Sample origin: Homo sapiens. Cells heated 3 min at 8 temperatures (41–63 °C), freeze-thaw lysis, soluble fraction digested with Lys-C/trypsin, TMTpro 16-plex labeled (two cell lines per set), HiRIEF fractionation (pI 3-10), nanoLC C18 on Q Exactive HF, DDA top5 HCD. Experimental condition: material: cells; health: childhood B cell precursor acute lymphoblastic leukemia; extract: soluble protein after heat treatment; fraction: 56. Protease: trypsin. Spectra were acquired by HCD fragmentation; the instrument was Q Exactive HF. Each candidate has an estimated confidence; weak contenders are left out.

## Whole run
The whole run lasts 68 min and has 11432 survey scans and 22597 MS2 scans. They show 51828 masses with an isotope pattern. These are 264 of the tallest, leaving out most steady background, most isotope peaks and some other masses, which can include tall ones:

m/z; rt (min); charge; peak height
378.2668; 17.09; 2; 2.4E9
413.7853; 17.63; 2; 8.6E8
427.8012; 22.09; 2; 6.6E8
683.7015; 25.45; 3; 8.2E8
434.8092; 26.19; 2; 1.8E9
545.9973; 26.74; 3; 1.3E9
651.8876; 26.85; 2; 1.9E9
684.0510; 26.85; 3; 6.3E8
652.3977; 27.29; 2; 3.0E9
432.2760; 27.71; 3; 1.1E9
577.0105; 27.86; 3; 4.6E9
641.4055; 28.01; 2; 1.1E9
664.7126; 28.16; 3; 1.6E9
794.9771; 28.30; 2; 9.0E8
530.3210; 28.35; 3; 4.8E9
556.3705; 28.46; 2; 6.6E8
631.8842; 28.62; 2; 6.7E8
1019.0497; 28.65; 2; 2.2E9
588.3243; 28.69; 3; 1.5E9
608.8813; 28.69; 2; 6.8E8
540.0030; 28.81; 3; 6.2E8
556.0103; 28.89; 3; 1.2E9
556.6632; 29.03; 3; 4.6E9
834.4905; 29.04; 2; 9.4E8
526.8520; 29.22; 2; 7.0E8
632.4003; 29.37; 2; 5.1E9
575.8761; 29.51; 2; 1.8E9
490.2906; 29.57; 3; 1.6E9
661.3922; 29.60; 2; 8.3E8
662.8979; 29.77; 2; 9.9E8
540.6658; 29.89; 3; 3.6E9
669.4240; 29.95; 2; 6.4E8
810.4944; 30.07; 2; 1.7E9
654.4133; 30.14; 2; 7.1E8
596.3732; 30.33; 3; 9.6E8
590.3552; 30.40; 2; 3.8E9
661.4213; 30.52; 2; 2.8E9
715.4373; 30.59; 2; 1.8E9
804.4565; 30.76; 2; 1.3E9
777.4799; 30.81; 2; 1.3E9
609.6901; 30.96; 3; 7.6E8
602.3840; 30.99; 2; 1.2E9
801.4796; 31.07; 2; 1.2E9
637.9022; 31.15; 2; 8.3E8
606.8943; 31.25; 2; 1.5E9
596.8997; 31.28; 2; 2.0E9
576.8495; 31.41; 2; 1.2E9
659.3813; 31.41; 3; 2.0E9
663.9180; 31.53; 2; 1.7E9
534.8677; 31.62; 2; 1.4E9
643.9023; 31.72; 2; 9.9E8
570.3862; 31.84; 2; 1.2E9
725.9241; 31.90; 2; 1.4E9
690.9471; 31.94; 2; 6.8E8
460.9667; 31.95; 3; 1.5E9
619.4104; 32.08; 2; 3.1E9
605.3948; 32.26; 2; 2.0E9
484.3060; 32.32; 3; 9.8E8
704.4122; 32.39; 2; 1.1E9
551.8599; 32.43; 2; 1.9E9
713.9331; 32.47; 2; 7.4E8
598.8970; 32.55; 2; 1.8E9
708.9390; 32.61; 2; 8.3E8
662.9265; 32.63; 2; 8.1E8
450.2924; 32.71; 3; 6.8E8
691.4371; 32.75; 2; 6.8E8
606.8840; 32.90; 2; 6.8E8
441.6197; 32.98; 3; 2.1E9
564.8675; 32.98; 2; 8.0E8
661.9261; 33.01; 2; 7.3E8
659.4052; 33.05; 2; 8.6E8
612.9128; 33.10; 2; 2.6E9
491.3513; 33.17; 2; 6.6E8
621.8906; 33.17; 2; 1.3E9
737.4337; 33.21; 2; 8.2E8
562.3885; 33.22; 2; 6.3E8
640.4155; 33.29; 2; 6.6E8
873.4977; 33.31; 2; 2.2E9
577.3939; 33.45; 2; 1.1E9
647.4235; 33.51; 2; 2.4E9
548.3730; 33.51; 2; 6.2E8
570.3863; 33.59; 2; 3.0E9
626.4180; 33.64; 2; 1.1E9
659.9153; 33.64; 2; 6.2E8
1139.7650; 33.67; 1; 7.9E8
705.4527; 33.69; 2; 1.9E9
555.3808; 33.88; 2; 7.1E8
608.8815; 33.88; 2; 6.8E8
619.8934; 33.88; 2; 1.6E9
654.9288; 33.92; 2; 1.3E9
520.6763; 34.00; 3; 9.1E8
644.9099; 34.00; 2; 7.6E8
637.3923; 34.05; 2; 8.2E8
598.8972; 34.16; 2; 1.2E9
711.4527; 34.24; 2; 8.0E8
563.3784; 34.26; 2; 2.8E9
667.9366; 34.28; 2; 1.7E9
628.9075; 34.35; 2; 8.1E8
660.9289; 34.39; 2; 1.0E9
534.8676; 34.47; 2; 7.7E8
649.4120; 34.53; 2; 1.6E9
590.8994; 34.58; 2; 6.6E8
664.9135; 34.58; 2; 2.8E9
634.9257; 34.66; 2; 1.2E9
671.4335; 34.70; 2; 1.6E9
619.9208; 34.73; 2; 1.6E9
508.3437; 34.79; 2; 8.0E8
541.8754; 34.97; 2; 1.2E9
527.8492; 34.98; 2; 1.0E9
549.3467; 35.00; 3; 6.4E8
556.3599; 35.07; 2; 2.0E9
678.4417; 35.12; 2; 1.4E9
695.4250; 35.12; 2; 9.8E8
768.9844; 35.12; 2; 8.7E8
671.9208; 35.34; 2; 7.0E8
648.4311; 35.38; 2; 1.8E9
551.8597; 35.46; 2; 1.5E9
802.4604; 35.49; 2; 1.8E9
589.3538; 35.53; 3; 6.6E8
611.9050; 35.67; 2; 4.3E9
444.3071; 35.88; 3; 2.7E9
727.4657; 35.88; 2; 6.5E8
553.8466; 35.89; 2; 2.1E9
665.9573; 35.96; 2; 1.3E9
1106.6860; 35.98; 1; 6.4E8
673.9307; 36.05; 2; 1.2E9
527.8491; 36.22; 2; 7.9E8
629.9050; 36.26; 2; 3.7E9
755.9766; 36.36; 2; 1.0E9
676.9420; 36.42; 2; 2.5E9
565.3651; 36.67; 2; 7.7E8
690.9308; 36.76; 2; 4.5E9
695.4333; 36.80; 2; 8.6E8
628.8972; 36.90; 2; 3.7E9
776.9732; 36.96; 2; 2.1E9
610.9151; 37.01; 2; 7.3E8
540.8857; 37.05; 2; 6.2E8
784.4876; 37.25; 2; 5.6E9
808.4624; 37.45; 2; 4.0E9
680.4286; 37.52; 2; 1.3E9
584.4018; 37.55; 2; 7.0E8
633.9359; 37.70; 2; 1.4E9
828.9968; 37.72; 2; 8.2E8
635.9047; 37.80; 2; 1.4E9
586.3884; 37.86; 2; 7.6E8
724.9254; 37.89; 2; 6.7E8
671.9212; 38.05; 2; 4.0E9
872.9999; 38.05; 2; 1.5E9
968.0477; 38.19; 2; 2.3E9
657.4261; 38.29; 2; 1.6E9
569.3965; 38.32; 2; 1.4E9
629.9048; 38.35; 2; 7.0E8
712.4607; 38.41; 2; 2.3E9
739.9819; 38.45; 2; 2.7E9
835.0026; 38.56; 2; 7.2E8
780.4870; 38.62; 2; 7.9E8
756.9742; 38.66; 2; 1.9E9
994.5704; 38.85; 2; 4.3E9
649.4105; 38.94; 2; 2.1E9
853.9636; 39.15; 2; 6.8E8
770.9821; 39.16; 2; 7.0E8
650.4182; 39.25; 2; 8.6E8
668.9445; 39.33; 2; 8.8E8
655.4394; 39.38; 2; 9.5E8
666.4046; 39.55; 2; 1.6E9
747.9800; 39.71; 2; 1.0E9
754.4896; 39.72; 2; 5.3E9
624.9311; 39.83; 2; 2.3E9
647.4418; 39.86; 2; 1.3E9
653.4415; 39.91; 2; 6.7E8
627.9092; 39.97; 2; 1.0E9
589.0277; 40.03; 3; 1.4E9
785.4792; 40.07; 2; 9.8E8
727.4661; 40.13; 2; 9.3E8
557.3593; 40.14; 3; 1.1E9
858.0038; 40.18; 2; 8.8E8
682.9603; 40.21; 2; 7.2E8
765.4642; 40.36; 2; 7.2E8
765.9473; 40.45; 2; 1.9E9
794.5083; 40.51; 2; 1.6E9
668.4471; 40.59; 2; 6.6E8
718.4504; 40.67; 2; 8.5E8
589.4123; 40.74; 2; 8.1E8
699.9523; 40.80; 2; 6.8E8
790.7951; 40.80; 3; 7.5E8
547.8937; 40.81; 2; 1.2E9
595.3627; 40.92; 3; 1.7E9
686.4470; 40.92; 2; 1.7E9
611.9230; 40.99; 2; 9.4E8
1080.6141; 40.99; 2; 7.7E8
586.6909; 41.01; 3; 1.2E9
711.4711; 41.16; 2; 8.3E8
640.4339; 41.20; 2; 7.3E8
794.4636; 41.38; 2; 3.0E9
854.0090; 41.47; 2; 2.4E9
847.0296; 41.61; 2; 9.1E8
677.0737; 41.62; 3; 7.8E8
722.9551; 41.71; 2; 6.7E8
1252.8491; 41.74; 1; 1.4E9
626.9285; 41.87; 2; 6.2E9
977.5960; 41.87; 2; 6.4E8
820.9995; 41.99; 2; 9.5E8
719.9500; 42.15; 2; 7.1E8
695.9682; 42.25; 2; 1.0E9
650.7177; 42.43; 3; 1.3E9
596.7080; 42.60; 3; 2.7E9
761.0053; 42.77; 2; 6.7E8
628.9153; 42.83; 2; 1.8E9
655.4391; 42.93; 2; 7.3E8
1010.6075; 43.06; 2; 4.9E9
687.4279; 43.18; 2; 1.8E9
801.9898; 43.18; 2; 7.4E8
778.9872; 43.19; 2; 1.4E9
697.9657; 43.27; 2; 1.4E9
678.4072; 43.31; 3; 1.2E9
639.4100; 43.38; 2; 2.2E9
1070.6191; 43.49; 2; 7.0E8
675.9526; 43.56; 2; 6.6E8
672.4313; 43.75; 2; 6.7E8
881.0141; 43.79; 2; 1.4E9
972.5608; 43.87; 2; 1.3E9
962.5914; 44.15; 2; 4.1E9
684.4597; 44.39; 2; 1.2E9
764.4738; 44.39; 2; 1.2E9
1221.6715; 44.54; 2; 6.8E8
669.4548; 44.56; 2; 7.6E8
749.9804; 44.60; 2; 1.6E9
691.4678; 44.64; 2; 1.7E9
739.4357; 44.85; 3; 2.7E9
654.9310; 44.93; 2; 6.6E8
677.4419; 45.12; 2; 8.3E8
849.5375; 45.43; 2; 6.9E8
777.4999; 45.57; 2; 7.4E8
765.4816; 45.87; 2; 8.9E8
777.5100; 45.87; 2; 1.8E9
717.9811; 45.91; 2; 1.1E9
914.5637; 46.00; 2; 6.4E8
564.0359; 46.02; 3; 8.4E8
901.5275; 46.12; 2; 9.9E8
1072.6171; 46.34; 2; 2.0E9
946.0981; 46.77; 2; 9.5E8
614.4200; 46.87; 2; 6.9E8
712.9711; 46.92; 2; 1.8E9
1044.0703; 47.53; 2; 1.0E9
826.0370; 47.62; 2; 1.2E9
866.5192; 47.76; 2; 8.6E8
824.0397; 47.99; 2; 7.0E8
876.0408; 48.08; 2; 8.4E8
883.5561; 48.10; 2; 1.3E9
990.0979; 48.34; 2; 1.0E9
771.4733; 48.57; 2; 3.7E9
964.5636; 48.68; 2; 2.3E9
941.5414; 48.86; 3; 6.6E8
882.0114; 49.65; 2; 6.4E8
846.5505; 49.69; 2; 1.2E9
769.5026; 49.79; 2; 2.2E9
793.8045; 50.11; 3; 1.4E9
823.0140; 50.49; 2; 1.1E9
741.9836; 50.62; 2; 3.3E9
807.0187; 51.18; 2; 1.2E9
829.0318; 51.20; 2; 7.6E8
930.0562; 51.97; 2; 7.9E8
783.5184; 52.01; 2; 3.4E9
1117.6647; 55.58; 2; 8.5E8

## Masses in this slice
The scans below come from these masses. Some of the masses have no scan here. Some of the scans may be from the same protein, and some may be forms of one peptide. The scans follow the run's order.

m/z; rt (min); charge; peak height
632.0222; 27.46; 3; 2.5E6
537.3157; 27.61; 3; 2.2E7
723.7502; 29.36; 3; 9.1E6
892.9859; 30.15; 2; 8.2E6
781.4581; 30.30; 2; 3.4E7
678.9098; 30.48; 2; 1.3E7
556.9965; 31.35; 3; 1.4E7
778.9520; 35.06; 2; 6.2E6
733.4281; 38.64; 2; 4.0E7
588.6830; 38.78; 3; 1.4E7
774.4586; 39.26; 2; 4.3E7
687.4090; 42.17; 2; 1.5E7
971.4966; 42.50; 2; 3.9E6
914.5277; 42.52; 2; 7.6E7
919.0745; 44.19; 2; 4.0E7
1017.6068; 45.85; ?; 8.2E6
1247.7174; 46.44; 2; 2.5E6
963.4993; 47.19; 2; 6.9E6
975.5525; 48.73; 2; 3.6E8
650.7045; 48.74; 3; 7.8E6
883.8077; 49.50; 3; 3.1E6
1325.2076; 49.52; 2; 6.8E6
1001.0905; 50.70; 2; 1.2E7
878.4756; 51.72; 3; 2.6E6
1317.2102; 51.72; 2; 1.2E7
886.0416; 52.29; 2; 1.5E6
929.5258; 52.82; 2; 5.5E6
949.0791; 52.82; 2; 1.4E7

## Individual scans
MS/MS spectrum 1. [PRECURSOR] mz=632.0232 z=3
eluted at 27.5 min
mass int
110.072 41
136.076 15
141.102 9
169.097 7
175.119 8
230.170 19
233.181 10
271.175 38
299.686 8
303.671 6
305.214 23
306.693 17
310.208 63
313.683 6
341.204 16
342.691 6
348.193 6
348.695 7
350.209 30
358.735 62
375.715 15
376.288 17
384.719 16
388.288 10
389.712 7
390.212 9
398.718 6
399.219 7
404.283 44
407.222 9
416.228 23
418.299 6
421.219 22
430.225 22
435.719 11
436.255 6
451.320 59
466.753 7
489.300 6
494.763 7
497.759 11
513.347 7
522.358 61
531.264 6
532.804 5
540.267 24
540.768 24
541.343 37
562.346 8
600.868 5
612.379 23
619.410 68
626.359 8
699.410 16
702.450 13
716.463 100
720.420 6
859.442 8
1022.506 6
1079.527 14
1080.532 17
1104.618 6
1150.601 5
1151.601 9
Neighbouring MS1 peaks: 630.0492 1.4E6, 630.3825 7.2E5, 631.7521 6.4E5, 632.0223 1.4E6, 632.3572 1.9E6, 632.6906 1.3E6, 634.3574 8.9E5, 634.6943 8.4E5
Peaks accounted for:
451.320  y1+ +K[+304.2071]
522.358  y2+ +A
619.410  y3+ +P
310.208  y3++
716.463  y4+ +P
358.735  y4++
404.283  b1+ +[+304.2071]-V
541.343  b2+ +H
271.175  b2++
612.379  b3+ +A
306.693  b3++
699.410  b4+ +S
350.209  b4++
859.442  b5+ +C[+57.0215]
430.225  b5++
1022.506  b6+ +Y
1079.527  b7+ +G
540.267  b7++
341.204  b4-H2O++
421.219  b5-H2O++
531.264  b7-H2O++
376.288  a1+
513.347  a2+
141.102  internal PA-CO
169.097  internal PA
110.072  immonium H
136.076  immonium Y
305.214  tag ion
540.768  b7++ M+1
1080.532  b7+ M+1
Leading candidate: [+304.2071]-VHASC[+57.0215]YGVPPAK[+304.2071]
P(correct): 0.99
Also possible: nothing close
Protein: Lysine-specific demethylase 4A (KDM4A, O75164)

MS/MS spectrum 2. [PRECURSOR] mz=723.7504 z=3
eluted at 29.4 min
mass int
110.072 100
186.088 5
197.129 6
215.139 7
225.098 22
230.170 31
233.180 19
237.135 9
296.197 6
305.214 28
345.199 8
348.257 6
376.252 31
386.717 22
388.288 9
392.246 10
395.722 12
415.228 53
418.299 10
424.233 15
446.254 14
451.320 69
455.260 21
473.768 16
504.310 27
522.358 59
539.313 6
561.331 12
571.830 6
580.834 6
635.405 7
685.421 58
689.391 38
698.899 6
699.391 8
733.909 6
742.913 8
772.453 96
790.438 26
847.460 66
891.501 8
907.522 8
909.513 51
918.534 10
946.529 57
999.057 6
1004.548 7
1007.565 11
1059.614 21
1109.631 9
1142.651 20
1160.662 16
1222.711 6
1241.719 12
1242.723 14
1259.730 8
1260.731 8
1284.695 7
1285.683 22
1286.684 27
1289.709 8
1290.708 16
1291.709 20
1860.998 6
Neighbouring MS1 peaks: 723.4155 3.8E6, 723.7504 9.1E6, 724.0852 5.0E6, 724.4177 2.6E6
Peaks accounted for:
451.320  y1+ +K[+304.2071]
522.358  y2+ +A
685.421  y3+ +Y
772.453  y4+ +S
909.513  y5+ +H
455.260  y5++
1109.631  y7+ +TV
1222.711  y8+ +L
376.252  b1+ +[+304.2071]-A
504.310  b2+ +Q
561.331  b3+ +G
689.391  b4+ +Q
790.438  b5+ +T
847.460  b6+ +G
946.529  b7+ +V
1059.614  b8+ +L
1160.662  b9+ +T
1259.730  b10+ +V
698.899  b11++ +H
891.501  y5-H2O+
446.254  y5-H2O++
1142.651  b9-H2O+
1241.719  b10-H2O+
348.257  a1+
918.534  a7+
186.088  internal QG
197.129  internal LT-H2O
215.139  internal LT
225.098  internal HS
237.135  internal VH
110.072  immonium H
305.214  tag ion
1242.723  b10-H2O+ M+1
1260.731  b10+ M+1
Leading candidate: [+304.2071]-AQGQTGVLTVHSYAK[+304.2071] at M+1
P(correct): 0.99
Also possible: nothing close
Protein: Lysine-specific demethylase 4A (KDM4A, O75164)

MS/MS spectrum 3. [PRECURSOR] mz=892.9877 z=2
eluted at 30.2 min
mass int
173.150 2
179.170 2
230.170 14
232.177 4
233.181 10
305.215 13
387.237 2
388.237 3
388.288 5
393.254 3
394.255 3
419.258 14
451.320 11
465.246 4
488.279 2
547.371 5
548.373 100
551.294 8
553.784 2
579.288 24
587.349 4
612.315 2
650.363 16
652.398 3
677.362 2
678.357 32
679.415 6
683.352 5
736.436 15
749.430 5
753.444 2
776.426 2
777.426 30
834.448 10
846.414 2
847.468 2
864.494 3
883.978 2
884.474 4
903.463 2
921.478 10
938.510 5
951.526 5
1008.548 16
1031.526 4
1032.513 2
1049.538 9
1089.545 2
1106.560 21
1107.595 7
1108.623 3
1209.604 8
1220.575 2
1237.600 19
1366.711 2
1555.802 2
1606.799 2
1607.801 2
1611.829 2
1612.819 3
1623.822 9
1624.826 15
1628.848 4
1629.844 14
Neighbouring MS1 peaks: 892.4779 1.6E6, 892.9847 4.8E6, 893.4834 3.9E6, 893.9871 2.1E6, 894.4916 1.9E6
Peaks accounted for:
451.320  y1+ +K[+304.2071]
548.373  y2+ +P
679.415  y3+ +M
736.436  y4+ +G
864.494  y5+ +Q
951.526  y6+ +S
1008.548  y7+ +G
1366.711  y10+ +C[+57.0215]VV
419.258  b1+ +[+304.2071]-N
579.288  b2+ +C[+57.0215]
678.357  b3+ +V
777.426  b4+ +V
834.448  b5+ +G
921.478  b6+ +S
1049.538  b7+ +Q
1106.560  b8+ +G
1237.600  b9+ +M
847.468  y5-NH3+
903.463  b6-H2O+
1031.526  b7-H2O+
1032.513  b7-NH3+
1220.575  b9-NH3+
551.294  a2+
650.363  a3+
749.430  a4+
1209.604  a9+
883.978  precursor-H2O++
884.474  precursor-NH3++
305.215  tag ion
Leading candidate: [+304.2071]-NC[+57.0215]VVGSQGMPK[+304.2071]
P(correct): 0.99
Also possible: nothing close
Protein: T-complex protein 1 subunit alpha (TCP1, P17987)

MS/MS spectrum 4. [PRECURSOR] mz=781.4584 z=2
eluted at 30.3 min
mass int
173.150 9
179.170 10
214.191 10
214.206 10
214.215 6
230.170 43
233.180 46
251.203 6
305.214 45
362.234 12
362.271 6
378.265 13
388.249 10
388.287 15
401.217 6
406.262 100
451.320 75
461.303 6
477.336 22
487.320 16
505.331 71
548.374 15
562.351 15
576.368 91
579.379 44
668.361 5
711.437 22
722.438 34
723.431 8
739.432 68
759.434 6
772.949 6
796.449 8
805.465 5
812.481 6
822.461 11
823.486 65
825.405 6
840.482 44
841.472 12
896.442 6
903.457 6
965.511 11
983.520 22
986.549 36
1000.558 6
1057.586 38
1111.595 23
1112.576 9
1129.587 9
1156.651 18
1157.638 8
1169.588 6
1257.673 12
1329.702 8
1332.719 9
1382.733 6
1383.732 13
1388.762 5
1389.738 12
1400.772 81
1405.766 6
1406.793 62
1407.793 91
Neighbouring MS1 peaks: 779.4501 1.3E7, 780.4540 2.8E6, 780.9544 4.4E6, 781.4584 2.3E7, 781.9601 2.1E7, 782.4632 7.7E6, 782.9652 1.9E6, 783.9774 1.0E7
Peaks accounted for:
451.320  y1+ +K[+304.2071]
579.379  y2+ +Q
722.438  y3+ +E[+14.0157]
823.486  y4+ +T
986.549  y5+ +Y
1057.586  y6+ +A
1156.651  y7+ +V
406.262  b1+ +[+304.2071]-T
505.331  b2+ +V
576.368  b3+ +A
739.432  b4+ +Y
840.482  b5+ +T
1111.595  b7+ +E[+14.0157]Q
562.351  y2-NH3+
487.320  b2-H2O+
822.461  b5-H2O+
378.265  a1+
477.336  a2+
548.374  a3+
711.437  a4+
812.481  a5+
772.949  precursor-NH3++
305.214  tag ion
Leading candidate: [+304.2071]-TVAYTE[+14.0157]QK[+304.2071]
P(correct): 0.90
Also possible: nothing close
Protein: Protein disulfide-isomerase A3 (PDIA3, P30101)

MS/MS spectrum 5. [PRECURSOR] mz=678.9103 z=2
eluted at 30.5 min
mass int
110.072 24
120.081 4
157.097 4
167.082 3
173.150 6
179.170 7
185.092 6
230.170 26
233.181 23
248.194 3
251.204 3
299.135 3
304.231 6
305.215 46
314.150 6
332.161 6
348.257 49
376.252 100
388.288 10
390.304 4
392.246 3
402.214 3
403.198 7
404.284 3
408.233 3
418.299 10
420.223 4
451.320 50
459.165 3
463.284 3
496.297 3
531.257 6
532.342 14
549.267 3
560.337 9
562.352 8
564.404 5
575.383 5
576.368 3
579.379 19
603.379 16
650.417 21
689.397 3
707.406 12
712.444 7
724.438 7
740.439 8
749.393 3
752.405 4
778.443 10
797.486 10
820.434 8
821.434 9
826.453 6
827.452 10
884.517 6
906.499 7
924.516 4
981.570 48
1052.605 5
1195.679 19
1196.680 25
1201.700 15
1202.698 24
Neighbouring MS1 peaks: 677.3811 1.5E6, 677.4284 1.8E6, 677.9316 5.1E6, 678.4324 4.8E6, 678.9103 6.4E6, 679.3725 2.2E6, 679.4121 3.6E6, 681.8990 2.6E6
Peaks accounted for:
451.320  y1+ +K[+304.2071]
579.379  y2+ +Q
650.417  y3+ +A
797.486  y4+ +F
884.517  y5+ +S
981.570  y6+ +P
376.252  b1+ +[+304.2071]-A
560.337  b3+ +PS
707.406  b4+ +F
778.443  b5+ +A
906.499  b6+ +Q
562.352  y2-NH3+
689.397  b4-H2O+
348.257  a1+
532.342  a3+
157.097  internal PS-CO
167.082  internal PS-H2O
185.092  internal PS
314.150  internal PSF-H2O
332.161  internal PSF
403.198  internal PSFA
531.257  internal PSFAQ
120.081  immonium F
305.215  tag ion
Leading candidate: [+304.2071]-APSFAQK[+304.2071]
P(correct): 0.99
Also possible: nothing close
Protein: Cyclin-G-associated kinase (GAK, O14976)

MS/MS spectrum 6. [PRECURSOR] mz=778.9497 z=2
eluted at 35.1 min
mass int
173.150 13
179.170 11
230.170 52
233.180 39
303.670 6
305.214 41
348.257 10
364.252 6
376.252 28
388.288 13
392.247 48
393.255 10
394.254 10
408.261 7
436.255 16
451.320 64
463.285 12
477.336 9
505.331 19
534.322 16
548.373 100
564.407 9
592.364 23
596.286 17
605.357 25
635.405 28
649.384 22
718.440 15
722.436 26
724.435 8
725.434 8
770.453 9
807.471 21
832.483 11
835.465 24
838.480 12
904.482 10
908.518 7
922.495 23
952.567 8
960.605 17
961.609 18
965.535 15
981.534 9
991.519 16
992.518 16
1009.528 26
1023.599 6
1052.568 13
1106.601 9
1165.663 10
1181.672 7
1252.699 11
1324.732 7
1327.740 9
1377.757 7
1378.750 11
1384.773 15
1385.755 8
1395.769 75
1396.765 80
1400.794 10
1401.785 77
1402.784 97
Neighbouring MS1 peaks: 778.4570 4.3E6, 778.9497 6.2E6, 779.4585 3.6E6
Peaks accounted for:
451.320  y1+ +K[+304.2071]
548.373  y2+ +P
635.405  y3+ +S
722.436  y4+ +S
908.518  y5+ +W
965.535  y6+ +G
1052.568  y7+ +S
1165.663  y8+ +L
392.247  b1+ +[+304.2071]-S
505.331  b2+ +L
592.364  b3+ +S
649.384  b4+ +G
835.465  b5+ +W
922.495  b6+ +S
1009.528  b7+ +S
904.482  b6-H2O+
991.519  b7-H2O+
364.252  a1+
477.336  a2+
807.471  a5+
981.534  a7+
305.214  tag ion
992.518  b7-H2O+ M+1
Leading candidate: [+304.2071]-SLSGWSSPK[+304.2071]
P(correct): 0.99
Also possible: nothing close
Protein: Aconitate hydratase, mitochondrial (ACO2, Q99798)

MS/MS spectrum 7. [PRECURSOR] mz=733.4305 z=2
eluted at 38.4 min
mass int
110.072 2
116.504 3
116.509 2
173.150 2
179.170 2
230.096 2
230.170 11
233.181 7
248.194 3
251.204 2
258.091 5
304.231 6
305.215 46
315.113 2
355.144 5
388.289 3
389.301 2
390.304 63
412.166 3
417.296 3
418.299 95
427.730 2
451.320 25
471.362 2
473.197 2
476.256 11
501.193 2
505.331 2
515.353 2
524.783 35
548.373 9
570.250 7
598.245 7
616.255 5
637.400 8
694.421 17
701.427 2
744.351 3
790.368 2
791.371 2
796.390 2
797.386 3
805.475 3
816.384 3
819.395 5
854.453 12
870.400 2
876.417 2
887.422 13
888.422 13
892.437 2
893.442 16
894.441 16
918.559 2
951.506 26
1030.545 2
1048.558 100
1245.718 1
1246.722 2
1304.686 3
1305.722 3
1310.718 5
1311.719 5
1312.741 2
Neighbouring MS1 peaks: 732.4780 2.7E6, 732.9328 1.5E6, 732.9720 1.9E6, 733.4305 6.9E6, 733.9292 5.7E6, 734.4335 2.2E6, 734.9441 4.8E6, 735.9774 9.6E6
Peaks accounted for:
451.320  y1+ +K[+304.2071]
637.400  y2+ +W
694.421  y3+ +G
854.453  y4+ +C[+57.0215]
427.730  y4++
951.506  y5+ +P
476.256  y5++
1048.558  y6+ +P
524.783  y6++
418.299  b1+ +[+304.2071]-I
515.353  b2+ +P
390.304  a1+
230.096  internal PC[+57.0215]-CO
258.091  internal PC[+57.0215]
315.113  internal PC[+57.0215]G
355.144  internal PPC[+57.0215]
412.166  internal PPC[+57.0215]G
501.193  internal PC[+57.0215]GW
598.245  internal PPC[+57.0215]GW
305.215  tag ion
Leading candidate: [+304.2071]-IPPC[+57.0215]GWK[+304.2071]
P(correct): 0.98
Also possible: nothing close
Protein: Ubiquitin carboxyl-terminal hydrolase 5 (USP5, P45974)

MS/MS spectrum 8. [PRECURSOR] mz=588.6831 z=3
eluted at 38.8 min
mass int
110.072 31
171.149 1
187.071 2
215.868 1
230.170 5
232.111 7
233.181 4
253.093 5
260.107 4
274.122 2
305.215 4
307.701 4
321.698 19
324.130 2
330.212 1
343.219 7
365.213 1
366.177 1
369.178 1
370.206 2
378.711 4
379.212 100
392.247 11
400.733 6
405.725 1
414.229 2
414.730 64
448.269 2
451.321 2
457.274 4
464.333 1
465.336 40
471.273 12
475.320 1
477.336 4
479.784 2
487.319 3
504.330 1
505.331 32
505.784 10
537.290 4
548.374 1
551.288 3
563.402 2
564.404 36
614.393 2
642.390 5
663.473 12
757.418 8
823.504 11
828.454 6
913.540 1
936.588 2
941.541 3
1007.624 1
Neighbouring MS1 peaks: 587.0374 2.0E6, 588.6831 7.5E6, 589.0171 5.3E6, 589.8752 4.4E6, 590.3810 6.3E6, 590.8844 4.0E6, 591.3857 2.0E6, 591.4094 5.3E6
Peaks accounted for:
451.321  y1+ +K[+304.2071]
823.504  y4+ +C[+71.0371]VV
936.588  y5+ +L
1007.624  y6+ +A
392.247  b1+ +[+304.2071]-S
505.331  b2+ +L
642.390  b3+ +H
321.698  b3++
757.418  b4+ +D
379.212  b4++
828.454  b5+ +A
414.730  b5++
941.541  b6+ +L
471.273  b6++
487.319  b2-H2O+
370.206  b4-H2O++
405.725  b5-H2O++
477.336  a2+
614.393  a3+
913.540  a6+
187.071  internal DA
253.093  internal HD
274.122  internal C[+71.0371]V
324.130  internal HDA
366.177  internal LHD
110.072  immonium H
305.215  tag ion
Leading candidate: [+304.2071]-SLHDALC[+71.0371]VVK[+304.2071]
P(correct): 0.70
Also possible: nothing close
Protein: T-complex protein 1 subunit alpha (TCP1, P17987), if the peptide is right

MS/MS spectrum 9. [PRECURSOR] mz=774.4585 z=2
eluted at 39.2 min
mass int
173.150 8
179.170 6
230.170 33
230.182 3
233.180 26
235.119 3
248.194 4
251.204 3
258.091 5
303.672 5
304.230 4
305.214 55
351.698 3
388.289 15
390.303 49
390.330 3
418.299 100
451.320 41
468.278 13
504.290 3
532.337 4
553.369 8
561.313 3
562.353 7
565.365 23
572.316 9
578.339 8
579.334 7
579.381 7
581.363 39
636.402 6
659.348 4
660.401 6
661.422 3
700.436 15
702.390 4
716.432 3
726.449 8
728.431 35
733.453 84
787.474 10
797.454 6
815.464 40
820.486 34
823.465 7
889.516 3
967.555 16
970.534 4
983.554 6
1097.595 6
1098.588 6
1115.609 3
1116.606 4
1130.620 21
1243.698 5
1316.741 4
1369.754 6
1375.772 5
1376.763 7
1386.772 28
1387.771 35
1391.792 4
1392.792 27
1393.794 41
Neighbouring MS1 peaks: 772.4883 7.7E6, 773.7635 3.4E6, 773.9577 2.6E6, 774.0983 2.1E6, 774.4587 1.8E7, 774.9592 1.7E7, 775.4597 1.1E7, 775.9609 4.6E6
Peaks accounted for:
451.320  y1+ +K[+304.2071]
565.365  y2+ +N
636.402  y3+ +A
733.453  y4+ +P
820.486  y5+ +S
967.555  y6+ +F
1130.620  y7+ +Y
418.299  b1+ +[+304.2071]-I
581.363  b2+ +Y
728.431  b3+ +F
815.464  b4+ +S
983.554  b6+ +PA
1097.595  b7+ +N
716.432  y4-NH3+
797.454  b4-H2O+
390.303  a1+
553.369  a2+
700.436  a3+
787.474  a4+
305.214  tag ion
Leading candidate: [+304.2071]-IYFSPANK[+304.2071]
P(correct): 0.99
Also possible: nothing close
Protein: Protein disulfide-isomerase A3 (PDIA3, P30101)

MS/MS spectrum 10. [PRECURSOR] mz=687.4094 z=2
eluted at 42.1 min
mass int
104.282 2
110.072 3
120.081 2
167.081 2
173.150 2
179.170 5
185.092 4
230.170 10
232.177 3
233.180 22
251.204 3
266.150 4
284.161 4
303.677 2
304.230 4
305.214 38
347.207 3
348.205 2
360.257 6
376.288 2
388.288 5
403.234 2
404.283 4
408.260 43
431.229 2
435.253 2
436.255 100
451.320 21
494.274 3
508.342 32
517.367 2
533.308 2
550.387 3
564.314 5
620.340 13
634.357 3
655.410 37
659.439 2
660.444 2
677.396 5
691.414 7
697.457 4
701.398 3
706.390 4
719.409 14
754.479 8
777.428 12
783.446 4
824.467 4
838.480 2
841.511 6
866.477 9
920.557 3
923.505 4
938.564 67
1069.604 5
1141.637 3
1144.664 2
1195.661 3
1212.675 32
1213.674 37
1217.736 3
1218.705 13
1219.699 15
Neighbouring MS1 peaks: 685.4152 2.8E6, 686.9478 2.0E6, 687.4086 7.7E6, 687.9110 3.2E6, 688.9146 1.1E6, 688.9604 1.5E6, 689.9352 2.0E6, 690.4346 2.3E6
Peaks accounted for:
451.320  y1+ +K[+304.2071]
508.342  y2+ +G
655.410  y3+ +F
754.479  y4+ +V
841.511  y5+ +S
938.564  y6+ +P
436.255  b1+ +[+304.2071]-M
533.308  b2+ +P
620.340  b3+ +S
719.409  b4+ +V
866.477  b5+ +F
923.505  b6+ +G
920.557  y6-H2O+
701.398  b4-H2O+
408.260  a1+
691.414  a4+
838.480  a5+
167.081  internal PS-H2O
185.092  internal PS
266.150  internal PSV-H2O
284.161  internal PSV
431.229  internal PSVF
120.081  immonium F
305.214  tag ion
Leading candidate: [+304.2071]-MPSVFGK[+304.2071]
P(correct): 0.99
Also possible: nothing close
Protein: EH domain-containing protein 3 (EHD3, Q9NZN3) (or a close relative)

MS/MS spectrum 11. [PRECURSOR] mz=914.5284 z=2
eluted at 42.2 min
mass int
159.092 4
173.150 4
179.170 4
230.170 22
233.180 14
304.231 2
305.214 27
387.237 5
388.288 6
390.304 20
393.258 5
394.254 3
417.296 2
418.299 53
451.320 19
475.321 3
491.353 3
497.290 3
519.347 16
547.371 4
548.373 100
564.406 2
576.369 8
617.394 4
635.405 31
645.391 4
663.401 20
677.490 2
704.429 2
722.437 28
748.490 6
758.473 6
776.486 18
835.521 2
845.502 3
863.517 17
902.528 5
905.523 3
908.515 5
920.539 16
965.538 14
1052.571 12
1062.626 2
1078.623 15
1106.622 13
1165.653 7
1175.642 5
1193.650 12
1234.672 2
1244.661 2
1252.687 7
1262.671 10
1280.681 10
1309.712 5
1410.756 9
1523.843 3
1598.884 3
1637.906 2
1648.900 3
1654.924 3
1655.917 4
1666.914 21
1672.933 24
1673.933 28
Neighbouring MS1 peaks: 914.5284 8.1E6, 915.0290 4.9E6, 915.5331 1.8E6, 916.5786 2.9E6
Relative to scan 6, this peptide measures about 271.16 Da heavier. The peaks in common include that scan's y1+, y2+, y3+, y4+, y5+, y6+, y7+ and y8+. Moved by the same mass: that scan's b1+ to 663.401 (b4+ here), b2+ to 776.486 (b5+ here), b3+ to 863.517 (b6+ here), b4+ to 920.539 (b7+ here), b5+ to 1106.622 (b8+ here).
Peaks accounted for:
451.320  y1+ +K[+304.2071]
548.373  y2+ +P
635.405  y3+ +S
722.437  y4+ +S
908.515  y5+ +W
965.538  y6+ +G
1052.571  y7+ +S
1165.653  y8+ +L
1252.687  y9+ +S
1309.712  y10+ +G
1410.756  y11+ +T
418.299  b1+ +[+304.2071]-L
519.347  b2+ +T
576.369  b3+ +G
663.401  b4+ +S
776.486  b5+ +L
863.517  b6+ +S
920.539  b7+ +G
1106.622  b8+ +W
1193.650  b9+ +S
1280.681  b10+ +S
617.394  y3-H2O+
704.429  y4-H2O+
1234.672  y9-H2O+
645.391  b4-H2O+
758.473  b5-H2O+
845.502  b6-H2O+
902.528  b7-H2O+
1175.642  b9-H2O+
1262.671  b10-H2O+
390.304  a1+
491.353  a2+
748.490  a5+
835.521  a6+
1078.623  a8+
905.523  precursor-H2O++
159.092  immonium W
305.214  tag ion
Leading candidate: [+304.2071]-LTGSLSGWSSPK[+304.2071]
P(correct): 0.99
Also possible: nothing close
Protein: Aconitate hydratase, mitochondrial (ACO2, Q99798)

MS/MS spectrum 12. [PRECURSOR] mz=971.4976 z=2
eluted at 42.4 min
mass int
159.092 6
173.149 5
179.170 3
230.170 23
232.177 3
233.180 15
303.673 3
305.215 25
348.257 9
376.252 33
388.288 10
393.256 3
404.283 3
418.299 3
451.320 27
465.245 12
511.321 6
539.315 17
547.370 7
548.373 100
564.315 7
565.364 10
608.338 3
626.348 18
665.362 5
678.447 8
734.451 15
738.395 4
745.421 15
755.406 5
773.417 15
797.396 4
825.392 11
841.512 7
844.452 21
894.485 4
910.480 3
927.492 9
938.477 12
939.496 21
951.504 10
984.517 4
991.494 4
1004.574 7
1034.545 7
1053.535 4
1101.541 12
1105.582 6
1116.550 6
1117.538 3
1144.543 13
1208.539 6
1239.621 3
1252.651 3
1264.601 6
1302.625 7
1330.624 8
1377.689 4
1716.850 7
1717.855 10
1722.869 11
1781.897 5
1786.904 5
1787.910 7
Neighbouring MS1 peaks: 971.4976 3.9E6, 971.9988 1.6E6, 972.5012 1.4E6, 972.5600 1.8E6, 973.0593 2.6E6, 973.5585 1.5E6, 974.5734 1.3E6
Peaks accounted for:
451.320  y1+ +K[+304.2071]
548.373  y2+ +P
734.451  y3+ +W
894.485  y4+ +C[+57.0215]
951.504  y5+ +G
376.252  b1+ +[+304.2071]-A
539.315  b2+ +Y
626.348  b3+ +S
773.417  b4+ +F
844.452  b5+ +A
991.494  b6+ +M[+15.9949]
1208.539  b8+ +GC[+57.0215]
1034.545  y6-CH4SO+
1105.582  y7-CH4SO+
1252.651  y8-CH4SO+
608.338  b3-H2O+
755.406  b4-H2O+
927.492  b6-CH4SO+
984.517  b7-CH4SO+
1144.543  b8-CH4SO+
1330.624  b9-CH4SO+
348.257  a1+
511.321  a2+
745.421  a4+
939.496  precursor-CH4SO++
159.092  immonium W
305.215  tag ion
Leading candidate: [+304.2071]-AYSFAM[+15.9949]GC[+57.0215]WPK[+304.2071]
P(correct): 0.99
Also possible: nothing close
Protein: ERI1 exoribonuclease 3 (ERI3, O43414)

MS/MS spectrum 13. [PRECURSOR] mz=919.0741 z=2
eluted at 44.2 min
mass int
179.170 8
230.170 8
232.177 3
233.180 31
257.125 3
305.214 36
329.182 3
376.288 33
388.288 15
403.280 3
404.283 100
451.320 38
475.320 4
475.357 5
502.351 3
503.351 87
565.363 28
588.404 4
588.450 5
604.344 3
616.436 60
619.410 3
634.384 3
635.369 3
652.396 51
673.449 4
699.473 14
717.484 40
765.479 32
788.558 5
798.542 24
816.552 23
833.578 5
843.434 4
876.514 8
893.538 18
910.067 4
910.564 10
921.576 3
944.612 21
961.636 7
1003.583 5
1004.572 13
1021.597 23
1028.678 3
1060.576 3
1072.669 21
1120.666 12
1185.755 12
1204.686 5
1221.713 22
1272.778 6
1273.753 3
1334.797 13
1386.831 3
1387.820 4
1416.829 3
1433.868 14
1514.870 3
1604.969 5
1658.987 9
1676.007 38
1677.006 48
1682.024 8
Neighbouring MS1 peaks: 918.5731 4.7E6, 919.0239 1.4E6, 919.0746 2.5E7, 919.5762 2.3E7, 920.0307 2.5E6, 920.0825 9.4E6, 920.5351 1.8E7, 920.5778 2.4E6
Peaks accounted for:
451.320  y1+ +K[+304.2071]
565.363  y2+ +N
652.396  y3+ +S
765.479  y4+ +L
893.538  y5+ +Q
1021.597  y6+ +Q
1120.666  y7+ +V
1221.713  y8+ +T
1334.797  y9+ +I
1433.868  y10+ +V
404.283  b1+ +[+304.2071]-V
503.351  b2+ +V
616.436  b3+ +I
717.484  b4+ +T
816.552  b5+ +V
944.612  b6+ +Q
1072.669  b7+ +Q
1185.755  b8+ +L
1272.778  b9+ +S
1386.831  b10+ +N
634.384  y3-H2O+
635.369  y3-NH3+
876.514  y5-NH3+
1003.583  y6-H2O+
1004.572  y6-NH3+
1204.686  y8-NH3+
1416.829  y10-NH3+
699.473  b4-H2O+
798.542  b5-H2O+
376.288  a1+
475.357  a2+
788.558  a5+
910.067  precursor-H2O++
910.564  precursor-NH3++
257.125  internal QQ
329.182  internal TVQ
305.214  tag ion
Leading candidate: [+304.2071]-VVITVQQLSNK[+304.2071]
P(correct): 0.99
Also possible: nothing close
Protein: Rab GTPase-activating protein 1-like (RABGAP1L, Q5R372)

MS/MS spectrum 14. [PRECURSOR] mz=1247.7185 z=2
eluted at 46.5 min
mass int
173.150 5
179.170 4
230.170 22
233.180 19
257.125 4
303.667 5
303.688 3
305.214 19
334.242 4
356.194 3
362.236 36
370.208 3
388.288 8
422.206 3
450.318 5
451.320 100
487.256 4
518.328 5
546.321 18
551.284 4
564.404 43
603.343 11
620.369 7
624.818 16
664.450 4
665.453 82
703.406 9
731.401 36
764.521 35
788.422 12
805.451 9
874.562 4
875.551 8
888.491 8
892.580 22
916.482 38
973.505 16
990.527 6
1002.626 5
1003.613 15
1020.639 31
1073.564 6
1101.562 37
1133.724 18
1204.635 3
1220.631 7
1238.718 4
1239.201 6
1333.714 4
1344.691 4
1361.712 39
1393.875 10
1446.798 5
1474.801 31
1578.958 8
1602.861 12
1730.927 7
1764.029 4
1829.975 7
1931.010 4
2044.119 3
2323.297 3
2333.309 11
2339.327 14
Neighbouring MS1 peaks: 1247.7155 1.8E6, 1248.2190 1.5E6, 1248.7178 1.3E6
Peaks accounted for:
451.320  y1+ +K[+304.2071]
564.404  y2+ +L
665.453  y3+ +T
764.521  y4+ +V
892.580  y5+ +Q
1020.639  y6+ +Q
1133.724  y7+ +I
1393.875  y9+ +FL
1578.958  y11+ +GQ
1764.029  y13+ +GQ
362.236  b1+ +[+304.2071]-G
546.321  b3+ +PS
603.343  b4+ +G
731.401  b5+ +Q
788.422  b6+ +G
916.482  b7+ +Q
973.505  b8+ +G
1101.562  b9+ +Q
1361.712  b11+ +FL
1474.801  b12+ +I
1602.861  b13+ +Q
1730.927  b14+ +Q
1829.975  b15+ +V
2044.119  b17+ +TL
874.562  y5-H2O+
875.551  y5-NH3+
1002.626  y6-H2O+
1003.613  y6-NH3+
1344.691  b11-NH3+
334.242  a1+
518.328  a3+
703.406  a5+
888.491  a7+
1073.564  a9+
1333.714  a11+
1446.798  a12+
1238.718  precursor-H2O++
1239.201  precursor-NH3++
257.125  internal QQ
356.194  internal QQV
370.208  internal IQQ
305.214  tag ion
Leading candidate: [+304.2071]-GPSGQGQGQFLIQQVTLK[+304.2071]
P(correct): 0.99
Also possible: nothing close
Protein: Mannosyl-oligosaccharide glucosidase (MOGS, Q13724)

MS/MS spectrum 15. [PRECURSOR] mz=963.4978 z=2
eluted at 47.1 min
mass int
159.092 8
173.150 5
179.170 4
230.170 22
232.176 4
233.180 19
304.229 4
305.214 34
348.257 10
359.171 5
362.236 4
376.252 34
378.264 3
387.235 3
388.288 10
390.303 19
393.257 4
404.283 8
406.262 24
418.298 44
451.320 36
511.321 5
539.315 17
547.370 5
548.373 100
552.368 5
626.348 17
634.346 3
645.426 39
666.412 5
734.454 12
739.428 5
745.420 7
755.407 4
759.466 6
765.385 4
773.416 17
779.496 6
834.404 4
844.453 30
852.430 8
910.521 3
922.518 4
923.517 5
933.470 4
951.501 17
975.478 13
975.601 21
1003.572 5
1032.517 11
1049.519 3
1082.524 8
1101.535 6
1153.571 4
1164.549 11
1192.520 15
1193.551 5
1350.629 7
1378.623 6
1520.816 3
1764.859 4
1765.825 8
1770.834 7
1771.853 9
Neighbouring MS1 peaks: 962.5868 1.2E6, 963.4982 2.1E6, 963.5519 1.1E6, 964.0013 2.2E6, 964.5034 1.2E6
Compared with scan 12, this peptide measures about 16.00 Da lighter. Recurring here: scan 12's b2+, b3+, b4+, b5+, y1+, y2+, y3+ and y5+.
Peaks accounted for:
451.320  y1+ +K[+304.2071]
548.373  y2+ +P
734.454  y3+ +W
951.501  y5+ +GC[+57.0215]
376.252  b1+ +[+304.2071]-A
539.315  b2+ +Y
626.348  b3+ +S
773.416  b4+ +F
844.453  b5+ +A
1032.517  b7+ +MG
1378.623  b9+ +C[+57.0215]W
755.407  b4-H2O+
348.257  a1+
511.321  a2+
745.420  a4+
1350.629  a9+
159.092  immonium W
305.214  tag ion
Leading candidate: [+304.2071]-AYSFAMGC[+57.0215]WPK[+304.2071]
P(correct): 0.99
Also possible: nothing close
Protein: ERI1 exoribonuclease 3 (ERI3, O43414)

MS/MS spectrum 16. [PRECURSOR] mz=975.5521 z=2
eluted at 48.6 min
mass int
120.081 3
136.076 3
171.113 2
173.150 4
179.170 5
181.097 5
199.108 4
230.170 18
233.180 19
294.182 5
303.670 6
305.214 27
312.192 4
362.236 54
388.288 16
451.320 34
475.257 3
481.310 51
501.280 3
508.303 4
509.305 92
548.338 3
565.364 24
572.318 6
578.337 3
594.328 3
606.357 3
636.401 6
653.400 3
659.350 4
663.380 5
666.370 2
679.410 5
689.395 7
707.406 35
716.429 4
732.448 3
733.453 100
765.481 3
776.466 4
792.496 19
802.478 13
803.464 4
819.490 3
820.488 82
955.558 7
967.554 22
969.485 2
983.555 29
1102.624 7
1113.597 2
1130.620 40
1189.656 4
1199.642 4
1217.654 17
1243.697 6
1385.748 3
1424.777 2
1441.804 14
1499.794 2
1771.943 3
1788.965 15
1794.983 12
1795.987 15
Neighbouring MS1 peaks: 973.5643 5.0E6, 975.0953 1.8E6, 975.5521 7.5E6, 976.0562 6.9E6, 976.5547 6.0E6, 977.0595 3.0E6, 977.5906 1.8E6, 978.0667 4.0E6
Relative to scan 9, the neutral mass is about 402.19 Da heavier. Recurring here: that scan's y1+, y2+, y3+, y4+ and y6+. Shifted by that mass: that scan's b1+ to 820.488 (b5+ here), b2+ to 983.555 (b6+ here), b3+ to 1130.620 (b7+ here), b4+ to 1217.654 (b8+ here), b6+ to 1385.748 (b10+ here).
Peaks accounted for:
451.320  y1+ +K[+304.2071]
565.364  y2+ +N
636.401  y3+ +A
733.453  y4+ +P
967.554  y6+ +FS
1243.697  y8+ +IY
1441.804  y10+ +PT
362.236  b1+ +[+304.2071]-G
509.305  b2+ +F
606.357  b3+ +P
707.406  b4+ +T
820.488  b5+ +I
983.555  b6+ +Y
1130.620  b7+ +F
1217.654  b8+ +S
1385.748  b10+ +PA
1499.794  b11+ +N
548.338  y2-NH3+
716.429  y4-NH3+
803.464  y5-NH3+
1113.597  y7-NH3+
1424.777  y10-NH3+
689.395  b4-H2O+
802.478  b5-H2O+
1199.642  b8-H2O+
481.310  a2+
679.410  a4+
792.496  a5+
955.558  a6+
1102.624  a7+
1189.656  a8+
171.113  internal PT-CO
181.097  internal PT-H2O
199.108  internal PT
294.182  internal PTI-H2O
312.192  internal PTI
475.257  internal PTIY
120.081  immonium F
136.076  immonium Y
305.214  tag ion
Leading candidate: [+304.2071]-GFPTIYFSPANK[+304.2071]
P(correct): 0.99
Also possible: nothing close
Protein: Protein disulfide-isomerase A3 (PDIA3, P30101)

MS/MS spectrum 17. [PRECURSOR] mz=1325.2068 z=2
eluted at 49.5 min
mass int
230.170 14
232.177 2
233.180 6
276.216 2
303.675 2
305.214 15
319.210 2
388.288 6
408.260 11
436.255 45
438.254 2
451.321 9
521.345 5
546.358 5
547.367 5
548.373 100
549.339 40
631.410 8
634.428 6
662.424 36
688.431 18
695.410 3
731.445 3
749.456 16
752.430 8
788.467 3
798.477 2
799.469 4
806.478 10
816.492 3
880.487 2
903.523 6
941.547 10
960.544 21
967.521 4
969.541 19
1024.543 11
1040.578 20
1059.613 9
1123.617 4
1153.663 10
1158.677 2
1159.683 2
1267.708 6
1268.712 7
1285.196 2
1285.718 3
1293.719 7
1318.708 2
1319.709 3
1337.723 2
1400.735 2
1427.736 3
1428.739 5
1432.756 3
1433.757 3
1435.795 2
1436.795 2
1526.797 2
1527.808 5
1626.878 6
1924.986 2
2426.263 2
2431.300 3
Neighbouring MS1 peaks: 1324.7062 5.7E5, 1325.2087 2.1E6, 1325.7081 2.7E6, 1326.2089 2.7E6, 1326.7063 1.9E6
Peaks accounted for:
451.321  y1+ +K[+304.2071]
548.373  y2+ +P
695.410  y3+ +M[+15.9949]
752.430  y4+ +G
880.487  y5+ +Q
967.521  y6+ +S
1024.543  y7+ +G
1123.617  y8+ +V
436.255  b1+ +[+304.2071]-M
549.339  b2+ +L
662.424  b3+ +I
749.456  b4+ +S
806.478  b5+ +G
969.541  b6+ +Y
1040.578  b7+ +A
1153.663  b8+ +L
1267.708  b9+ +N
1427.736  b10+ +C[+57.0215]
1526.797  b11+ +V
631.410  y3-CH4SO+
688.431  y4-CH4SO+
816.492  y5-CH4SO+
903.523  y6-CH4SO+
960.544  y7-CH4SO+
1059.613  y8-CH4SO+
1158.677  y9-CH4SO+
1318.708  y10-CH4SO+
1432.756  y11-CH4SO+
731.445  b4-H2O+
788.467  b5-H2O+
408.260  a1+
521.345  a2+
634.428  a3+
941.547  a6+
305.214  tag ion
1159.683  y9-CH4SO+ M+1
1268.712  b9+ M+1
1319.709  y10-CH4SO+ M+1
1428.739  b10+ M+1
1433.757  y11-CH4SO+ M+1
Leading candidate: [+304.2071]-MLISGYALNC[+57.0215]VVGSQGM[+15.9949]PK[+304.2071]
P(correct): 0.99
Also possible: nothing close
Protein: T-complex protein 1 subunit alpha (TCP1, P17987)

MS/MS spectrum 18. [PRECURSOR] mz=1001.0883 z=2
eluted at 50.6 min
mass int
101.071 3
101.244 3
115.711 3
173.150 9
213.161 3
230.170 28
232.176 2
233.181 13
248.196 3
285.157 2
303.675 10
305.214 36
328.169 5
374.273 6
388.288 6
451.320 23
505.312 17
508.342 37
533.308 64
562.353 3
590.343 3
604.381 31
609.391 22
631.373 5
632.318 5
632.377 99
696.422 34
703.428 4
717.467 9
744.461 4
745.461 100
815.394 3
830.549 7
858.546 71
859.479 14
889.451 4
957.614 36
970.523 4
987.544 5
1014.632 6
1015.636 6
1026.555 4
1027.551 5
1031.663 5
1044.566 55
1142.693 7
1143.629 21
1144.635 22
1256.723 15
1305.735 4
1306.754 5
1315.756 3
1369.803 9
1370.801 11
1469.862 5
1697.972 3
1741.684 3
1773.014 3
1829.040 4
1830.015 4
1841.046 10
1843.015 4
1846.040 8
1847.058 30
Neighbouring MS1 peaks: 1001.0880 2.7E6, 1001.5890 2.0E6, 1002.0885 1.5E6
Peaks accounted for:
451.320  y1+ +K[+304.2071]
508.342  y2+ +G
609.391  y3+ +T
696.422  y4+ +S
859.479  y5+ +Y
987.544  y6+ +Q
1044.566  y7+ +G
1143.629  y8+ +V
1256.723  y9+ +L
1369.803  y10+ +L
533.308  b2+ +[+304.2071]-PM
632.377  b3+ +V
745.461  b4+ +L
858.546  b5+ +L
957.614  b6+ +V
1014.632  b7+ +G
1142.693  b8+ +Q
970.523  y6-NH3+
1026.555  y7-H2O+
374.273  a1+
505.312  a2+
604.381  a3+
717.467  a4+
830.549  a5+
213.161  internal VL
285.157  internal VGQ
101.071  immonium Q
305.214  tag ion
1015.636  b7+ M+1
1027.551  y7-H2O+ M+1
1144.635  y8+ M+1
1370.801  y10+ M+1
Leading candidate: [+304.2071]-PMVLLVGQYSTGK[+304.2071]
P(correct): 0.99
Also possible: nothing close
Protein: EH domain-containing protein 3 (EHD3, Q9NZN3) (or a close relative)

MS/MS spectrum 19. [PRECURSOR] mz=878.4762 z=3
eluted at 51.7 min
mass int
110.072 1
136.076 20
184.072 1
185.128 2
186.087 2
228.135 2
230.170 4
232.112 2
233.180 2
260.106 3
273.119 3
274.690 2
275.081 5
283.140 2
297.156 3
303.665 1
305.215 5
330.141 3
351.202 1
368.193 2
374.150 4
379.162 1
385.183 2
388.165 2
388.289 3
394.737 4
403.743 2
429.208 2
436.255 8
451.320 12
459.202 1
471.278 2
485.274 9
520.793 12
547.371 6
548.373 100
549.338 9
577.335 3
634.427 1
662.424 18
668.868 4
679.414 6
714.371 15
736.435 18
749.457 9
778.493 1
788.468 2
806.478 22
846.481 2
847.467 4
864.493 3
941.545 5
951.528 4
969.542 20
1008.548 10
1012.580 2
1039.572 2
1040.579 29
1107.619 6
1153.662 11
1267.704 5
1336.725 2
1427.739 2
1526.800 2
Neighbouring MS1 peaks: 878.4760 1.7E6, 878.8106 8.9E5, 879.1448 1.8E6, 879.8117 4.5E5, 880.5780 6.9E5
Relative to scan 17, the neutral mass is about 15.99 Da lighter. Recurring here: that scan's b6+, b7+, b8+, b9+, b10+, b11+, y1+ and y2+. Shifted by that mass: scan 17's y3+ to 679.414, y4+ to 736.435, y5+ to 864.493, y6+ to 951.528, y7+ to 1008.548.
Peaks accounted for:
451.320  y1+ +K[+304.2071]
548.373  y2+ +P
274.690  y2++
679.414  y3+ +M
736.435  y4+ +G
864.493  y5+ +Q
951.528  y6+ +S
1008.548  y7+ +G
1107.619  y8+ +V
436.255  b1+ +[+304.2071]-M
549.338  b2+ +L
662.424  b3+ +I
749.457  b4+ +S
806.478  b5+ +G
969.542  b6+ +Y
1040.579  b7+ +A
1153.662  b8+ +L
1267.704  b9+ +N
1427.739  b10+ +C[+57.0215]
1526.800  b11+ +V
847.467  y5-NH3+
788.468  b5-H2O+
634.427  a3+
941.545  a6+
1012.580  a7+
185.128  internal AL
186.087  internal QG
228.135  internal LN
232.112  internal C[+57.0215]V-CO
260.106  internal C[+57.0215]V
273.119  internal GSQ
275.081  internal NC[+57.0215]
330.141  internal GSQG
374.150  internal NC[+57.0215]V
379.162  internal SGYA
388.165  internal LNC[+57.0215]
459.202  internal ALNC[+57.0215]
136.076  immonium Y
305.215  tag ion
Leading candidate: [+304.2071]-MLISGYALNC[+57.0215]VVGSQGMPK[+304.2071]
P(correct): 0.99
Also possible: nothing close
Protein: T-complex protein 1 subunit alpha (TCP1, P17987)

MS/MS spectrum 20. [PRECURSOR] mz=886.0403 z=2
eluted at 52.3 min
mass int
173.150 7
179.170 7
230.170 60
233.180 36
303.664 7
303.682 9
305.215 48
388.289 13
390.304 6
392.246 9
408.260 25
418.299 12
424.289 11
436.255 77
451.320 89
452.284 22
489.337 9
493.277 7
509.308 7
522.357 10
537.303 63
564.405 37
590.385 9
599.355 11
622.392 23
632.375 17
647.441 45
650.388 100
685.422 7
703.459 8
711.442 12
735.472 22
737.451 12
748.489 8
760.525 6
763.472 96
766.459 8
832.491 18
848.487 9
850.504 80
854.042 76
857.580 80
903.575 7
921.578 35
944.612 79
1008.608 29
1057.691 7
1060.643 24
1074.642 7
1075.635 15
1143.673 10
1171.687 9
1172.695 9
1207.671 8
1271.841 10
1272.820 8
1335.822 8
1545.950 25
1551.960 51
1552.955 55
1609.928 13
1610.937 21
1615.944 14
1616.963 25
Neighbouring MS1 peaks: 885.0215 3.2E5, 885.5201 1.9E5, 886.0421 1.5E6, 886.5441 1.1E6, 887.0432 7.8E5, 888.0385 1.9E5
Peaks accounted for:
451.320  y1+ +K[+304.2071]
564.405  y2+ +L
711.442  y3+ +M[+15.9949]
921.578  y5+ +PL
1008.608  y6+ +S
1335.822  y9+ +TLI
436.255  b1+ +[+304.2071]-M
537.303  b2+ +T
650.388  b3+ +L
763.472  b4+ +I
850.504  b5+ +S
1060.643  b7+ +PL
1207.671  b8+ +M[+15.9949]
647.441  y3-CH4SO+
760.525  y4-CH4SO+
857.580  y5-CH4SO+
944.612  y6-CH4SO+
1057.691  y7-CH4SO+
632.375  b3-H2O+
832.491  b5-H2O+
1143.673  b8-CH4SO+
408.260  a1+
509.308  a2+
622.392  a3+
735.472  a4+
854.042  precursor-CH4SO++
305.215  tag ion
Leading candidate: [+304.2071]-MTLISPLM[+15.9949]LK[+304.2071]
P(correct): 0.99
Also possible: nothing close
Protein: Lysine-specific demethylase 4A (KDM4A, O75164)

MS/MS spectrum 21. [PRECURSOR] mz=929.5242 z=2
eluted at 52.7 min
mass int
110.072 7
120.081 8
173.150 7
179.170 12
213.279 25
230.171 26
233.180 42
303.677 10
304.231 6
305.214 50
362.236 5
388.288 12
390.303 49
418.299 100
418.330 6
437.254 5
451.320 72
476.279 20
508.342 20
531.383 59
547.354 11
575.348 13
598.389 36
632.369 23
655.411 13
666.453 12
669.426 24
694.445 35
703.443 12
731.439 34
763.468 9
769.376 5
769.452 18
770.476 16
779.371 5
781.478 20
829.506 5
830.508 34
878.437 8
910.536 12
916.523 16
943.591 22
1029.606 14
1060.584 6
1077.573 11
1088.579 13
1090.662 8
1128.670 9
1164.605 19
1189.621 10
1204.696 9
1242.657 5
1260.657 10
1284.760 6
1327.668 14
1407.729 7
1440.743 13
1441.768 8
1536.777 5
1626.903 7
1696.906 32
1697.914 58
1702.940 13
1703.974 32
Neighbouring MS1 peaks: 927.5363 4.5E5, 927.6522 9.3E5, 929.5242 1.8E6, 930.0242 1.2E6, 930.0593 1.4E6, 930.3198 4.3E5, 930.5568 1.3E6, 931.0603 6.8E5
Peaks accounted for:
451.320  y1+ +K[+304.2071]
598.389  y2+ +F
669.426  y3+ +A
770.476  y4+ +T
1077.573  y6+ +FC[+57.0215]
1164.605  y7+ +S
1327.668  y8+ +Y
1440.743  y9+ +L
418.299  b1+ +[+304.2071]-I
531.383  b2+ +L
694.445  b3+ +Y
781.478  b4+ +S
1088.579  b6+ +FC[+57.0215]
1189.621  b7+ +T
1260.657  b8+ +A
1407.729  b9+ +F
763.468  b4-H2O+
910.536  b5-H2O+
1242.657  b8-H2O+
390.303  a1+
666.453  a3+
1060.584  a6+
120.081  immonium F
305.214  tag ion
Leading candidate: [+304.2071]-ILYSFC[+57.0215]TAFK[+304.2071]
P(correct): 0.99
Also possible: nothing close
Protein: Rab GTPase-activating protein 1-like (RABGAP1L, Q5R372)
Likely co-fragmented peptide: [+304.2071]-GNVGVVLFNFGK[+304.2071]/2 at m/z 930.06, with b2+ 476.279, y2+ 508.342, b3+ 575.348, b4+ 632.369, y3+ 655.411, b5+ 731.439, y4+ 769.452, b6+ 830.508, y5+ 916.523, b7+ 943.591, y6+ 1029.606, b8+ 1090.662, y7+ 1128.670, b9+ 1204.696, y9+ 1284.760

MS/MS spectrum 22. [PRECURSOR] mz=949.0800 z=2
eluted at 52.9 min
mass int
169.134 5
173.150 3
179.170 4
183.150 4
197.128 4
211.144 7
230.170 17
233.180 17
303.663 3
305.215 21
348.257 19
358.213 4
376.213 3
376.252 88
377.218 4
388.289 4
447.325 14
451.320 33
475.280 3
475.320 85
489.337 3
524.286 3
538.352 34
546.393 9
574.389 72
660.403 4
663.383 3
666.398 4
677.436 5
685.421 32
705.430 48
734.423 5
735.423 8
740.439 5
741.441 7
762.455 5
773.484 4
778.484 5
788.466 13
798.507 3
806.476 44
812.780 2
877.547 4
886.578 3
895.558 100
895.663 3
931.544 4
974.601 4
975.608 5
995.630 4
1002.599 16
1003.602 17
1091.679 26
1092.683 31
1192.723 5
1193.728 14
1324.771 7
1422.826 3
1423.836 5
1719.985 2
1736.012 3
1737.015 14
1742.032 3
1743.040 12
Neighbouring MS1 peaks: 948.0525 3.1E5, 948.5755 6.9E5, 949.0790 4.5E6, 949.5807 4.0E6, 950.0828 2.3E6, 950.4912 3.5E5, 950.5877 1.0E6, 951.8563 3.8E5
Peaks accounted for:
451.320  y1+ +K[+304.2071]
538.352  y2+ +S
685.421  y3+ +F
798.507  y4+ +L
895.558  y5+ +P
1091.679  y7+ +PV
1192.723  y8+ +T
1422.826  y10+ +VM
376.252  b1+ +[+304.2071]-A
475.320  b2+ +V
574.389  b3+ +V
705.430  b4+ +M
806.476  b5+ +T
1002.599  b7+ +PV
877.547  y5-H2O+
788.466  b5-H2O+
348.257  a1+
447.325  a2+
546.393  a3+
677.436  a4+
778.484  a5+
974.601  a7+
169.134  internal PV-CO
183.150  internal PL-CO
197.128  internal PV
211.144  internal PL
358.213  internal PLF
305.215  tag ion
1003.602  b7+ M+1
1092.683  y7+ M+1
Leading candidate: [+304.2071]-AVVMTPVPLFSK[+304.2071]
P(correct): 0.99
Also possible: nothing close
Protein: Cyclin-G-associated kinase (GAK, O14976)

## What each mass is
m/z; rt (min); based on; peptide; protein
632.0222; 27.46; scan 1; [+304.2071]-VHASC[+57.0215]YGVPPAK[+304.2071]; KDM4A
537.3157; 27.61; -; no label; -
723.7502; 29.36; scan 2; [+304.2071]-AQGQTGVLTVHSYAK[+304.2071] at M+1; KDM4A
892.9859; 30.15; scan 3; [+304.2071]-NC[+57.0215]VVGSQGMPK[+304.2071]; TCP1
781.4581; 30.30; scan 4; [+304.2071]-TVAYTE[+14.0157]QK[+304.2071]; PDIA3
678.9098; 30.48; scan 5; [+304.2071]-APSFAQK[+304.2071]; GAK
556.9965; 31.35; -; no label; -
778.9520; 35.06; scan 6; [+304.2071]-SLSGWSSPK[+304.2071]; ACO2
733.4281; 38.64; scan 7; [+304.2071]-IPPC[+57.0215]GWK[+304.2071]; USP5
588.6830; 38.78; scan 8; [+304.2071]-SLHDALC[+71.0371]VVK[+304.2071] (uncertain); TCP1, if the peptide is right
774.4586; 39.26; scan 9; [+304.2071]-IYFSPANK[+304.2071]; PDIA3
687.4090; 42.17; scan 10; [+304.2071]-MPSVFGK[+304.2071]; EHD3 (or a close relative)
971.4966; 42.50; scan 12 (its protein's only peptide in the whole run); [+304.2071]-AYSFAM[+15.9949]GC[+57.0215]WPK[+304.2071]; ERI3 (rests on one peptide)
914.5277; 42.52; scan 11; [+304.2071]-LTGSLSGWSSPK[+304.2071]; ACO2
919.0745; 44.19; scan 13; [+304.2071]-VVITVQQLSNK[+304.2071]; RABGAP1L
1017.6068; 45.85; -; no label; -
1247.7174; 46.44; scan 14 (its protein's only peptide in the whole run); [+304.2071]-GPSGQGQGQFLIQQVTLK[+304.2071]; MOGS (rests on one peptide)
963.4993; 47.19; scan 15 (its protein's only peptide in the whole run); [+304.2071]-AYSFAMGC[+57.0215]WPK[+304.2071]; ERI3 (rests on one peptide)
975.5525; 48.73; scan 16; [+304.2071]-GFPTIYFSPANK[+304.2071]; PDIA3
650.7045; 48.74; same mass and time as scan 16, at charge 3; [+304.2071]-GFPTIYFSPANK[+304.2071]; PDIA3
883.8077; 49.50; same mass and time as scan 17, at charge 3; [+304.2071]-MLISGYALNC[+57.0215]VVGSQGM[+15.9949]PK[+304.2071]; TCP1
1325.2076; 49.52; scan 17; [+304.2071]-MLISGYALNC[+57.0215]VVGSQGM[+15.9949]PK[+304.2071]; TCP1
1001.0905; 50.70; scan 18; [+304.2071]-PMVLLVGQYSTGK[+304.2071]; EHD3 (or a close relative)
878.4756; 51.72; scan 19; [+304.2071]-MLISGYALNC[+57.0215]VVGSQGMPK[+304.2071]; TCP1
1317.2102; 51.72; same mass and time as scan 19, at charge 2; [+304.2071]-MLISGYALNC[+57.0215]VVGSQGMPK[+304.2071]; TCP1
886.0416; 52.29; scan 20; [+304.2071]-MTLISPLM[+15.9949]LK[+304.2071]; KDM4A
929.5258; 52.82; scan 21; [+304.2071]-ILYSFC[+57.0215]TAFK[+304.2071]; RABGAP1L
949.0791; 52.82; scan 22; [+304.2071]-AVVMTPVPLFSK[+304.2071]; GAK

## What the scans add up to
- Scans 1, 2 and 20: 3 peptides of Lysine-specific demethylase 4A (KDM4A, O75164). These scans cover residues 242-251, 535-549 and 745-756 of its 1064 residues.
- Scans 3, 17 and 19: 2 peptides of T-complex protein 1 subunit alpha (TCP1, P17987). These scans cover residues 209-227 of its 556 residues. Scan 8 may belong here too.
- Scans 4, 9 and 16: 3 peptides of Protein disulfide-isomerase A3 (PDIA3, P30101). These scans cover residues 219-226 and 449-460 of its 505 residues.
- Scans 5 and 22: 2 peptides of Cyclin-G-associated kinase (GAK, O14976). These scans cover residues 579-590 and 1166-1172 of its 1311 residues.
- Scans 6 and 11: 2 peptides of Aconitate hydratase, mitochondrial (ACO2, Q99798). These scans cover residues 234-245 of its 780 residues.
- Scans 10 and 18: 2 peptides of EH domain-containing protein 3 (EHD3, Q9NZN3). These scans cover residues 59-71 and 318-324 of its 535 residues. Each could also come from a close relative.
- Scans 13 and 21: 2 peptides of Rab GTPase-activating protein 1-like (RABGAP1L, Q5R372). These scans cover residues 243-252 and 313-323 of its 815 residues.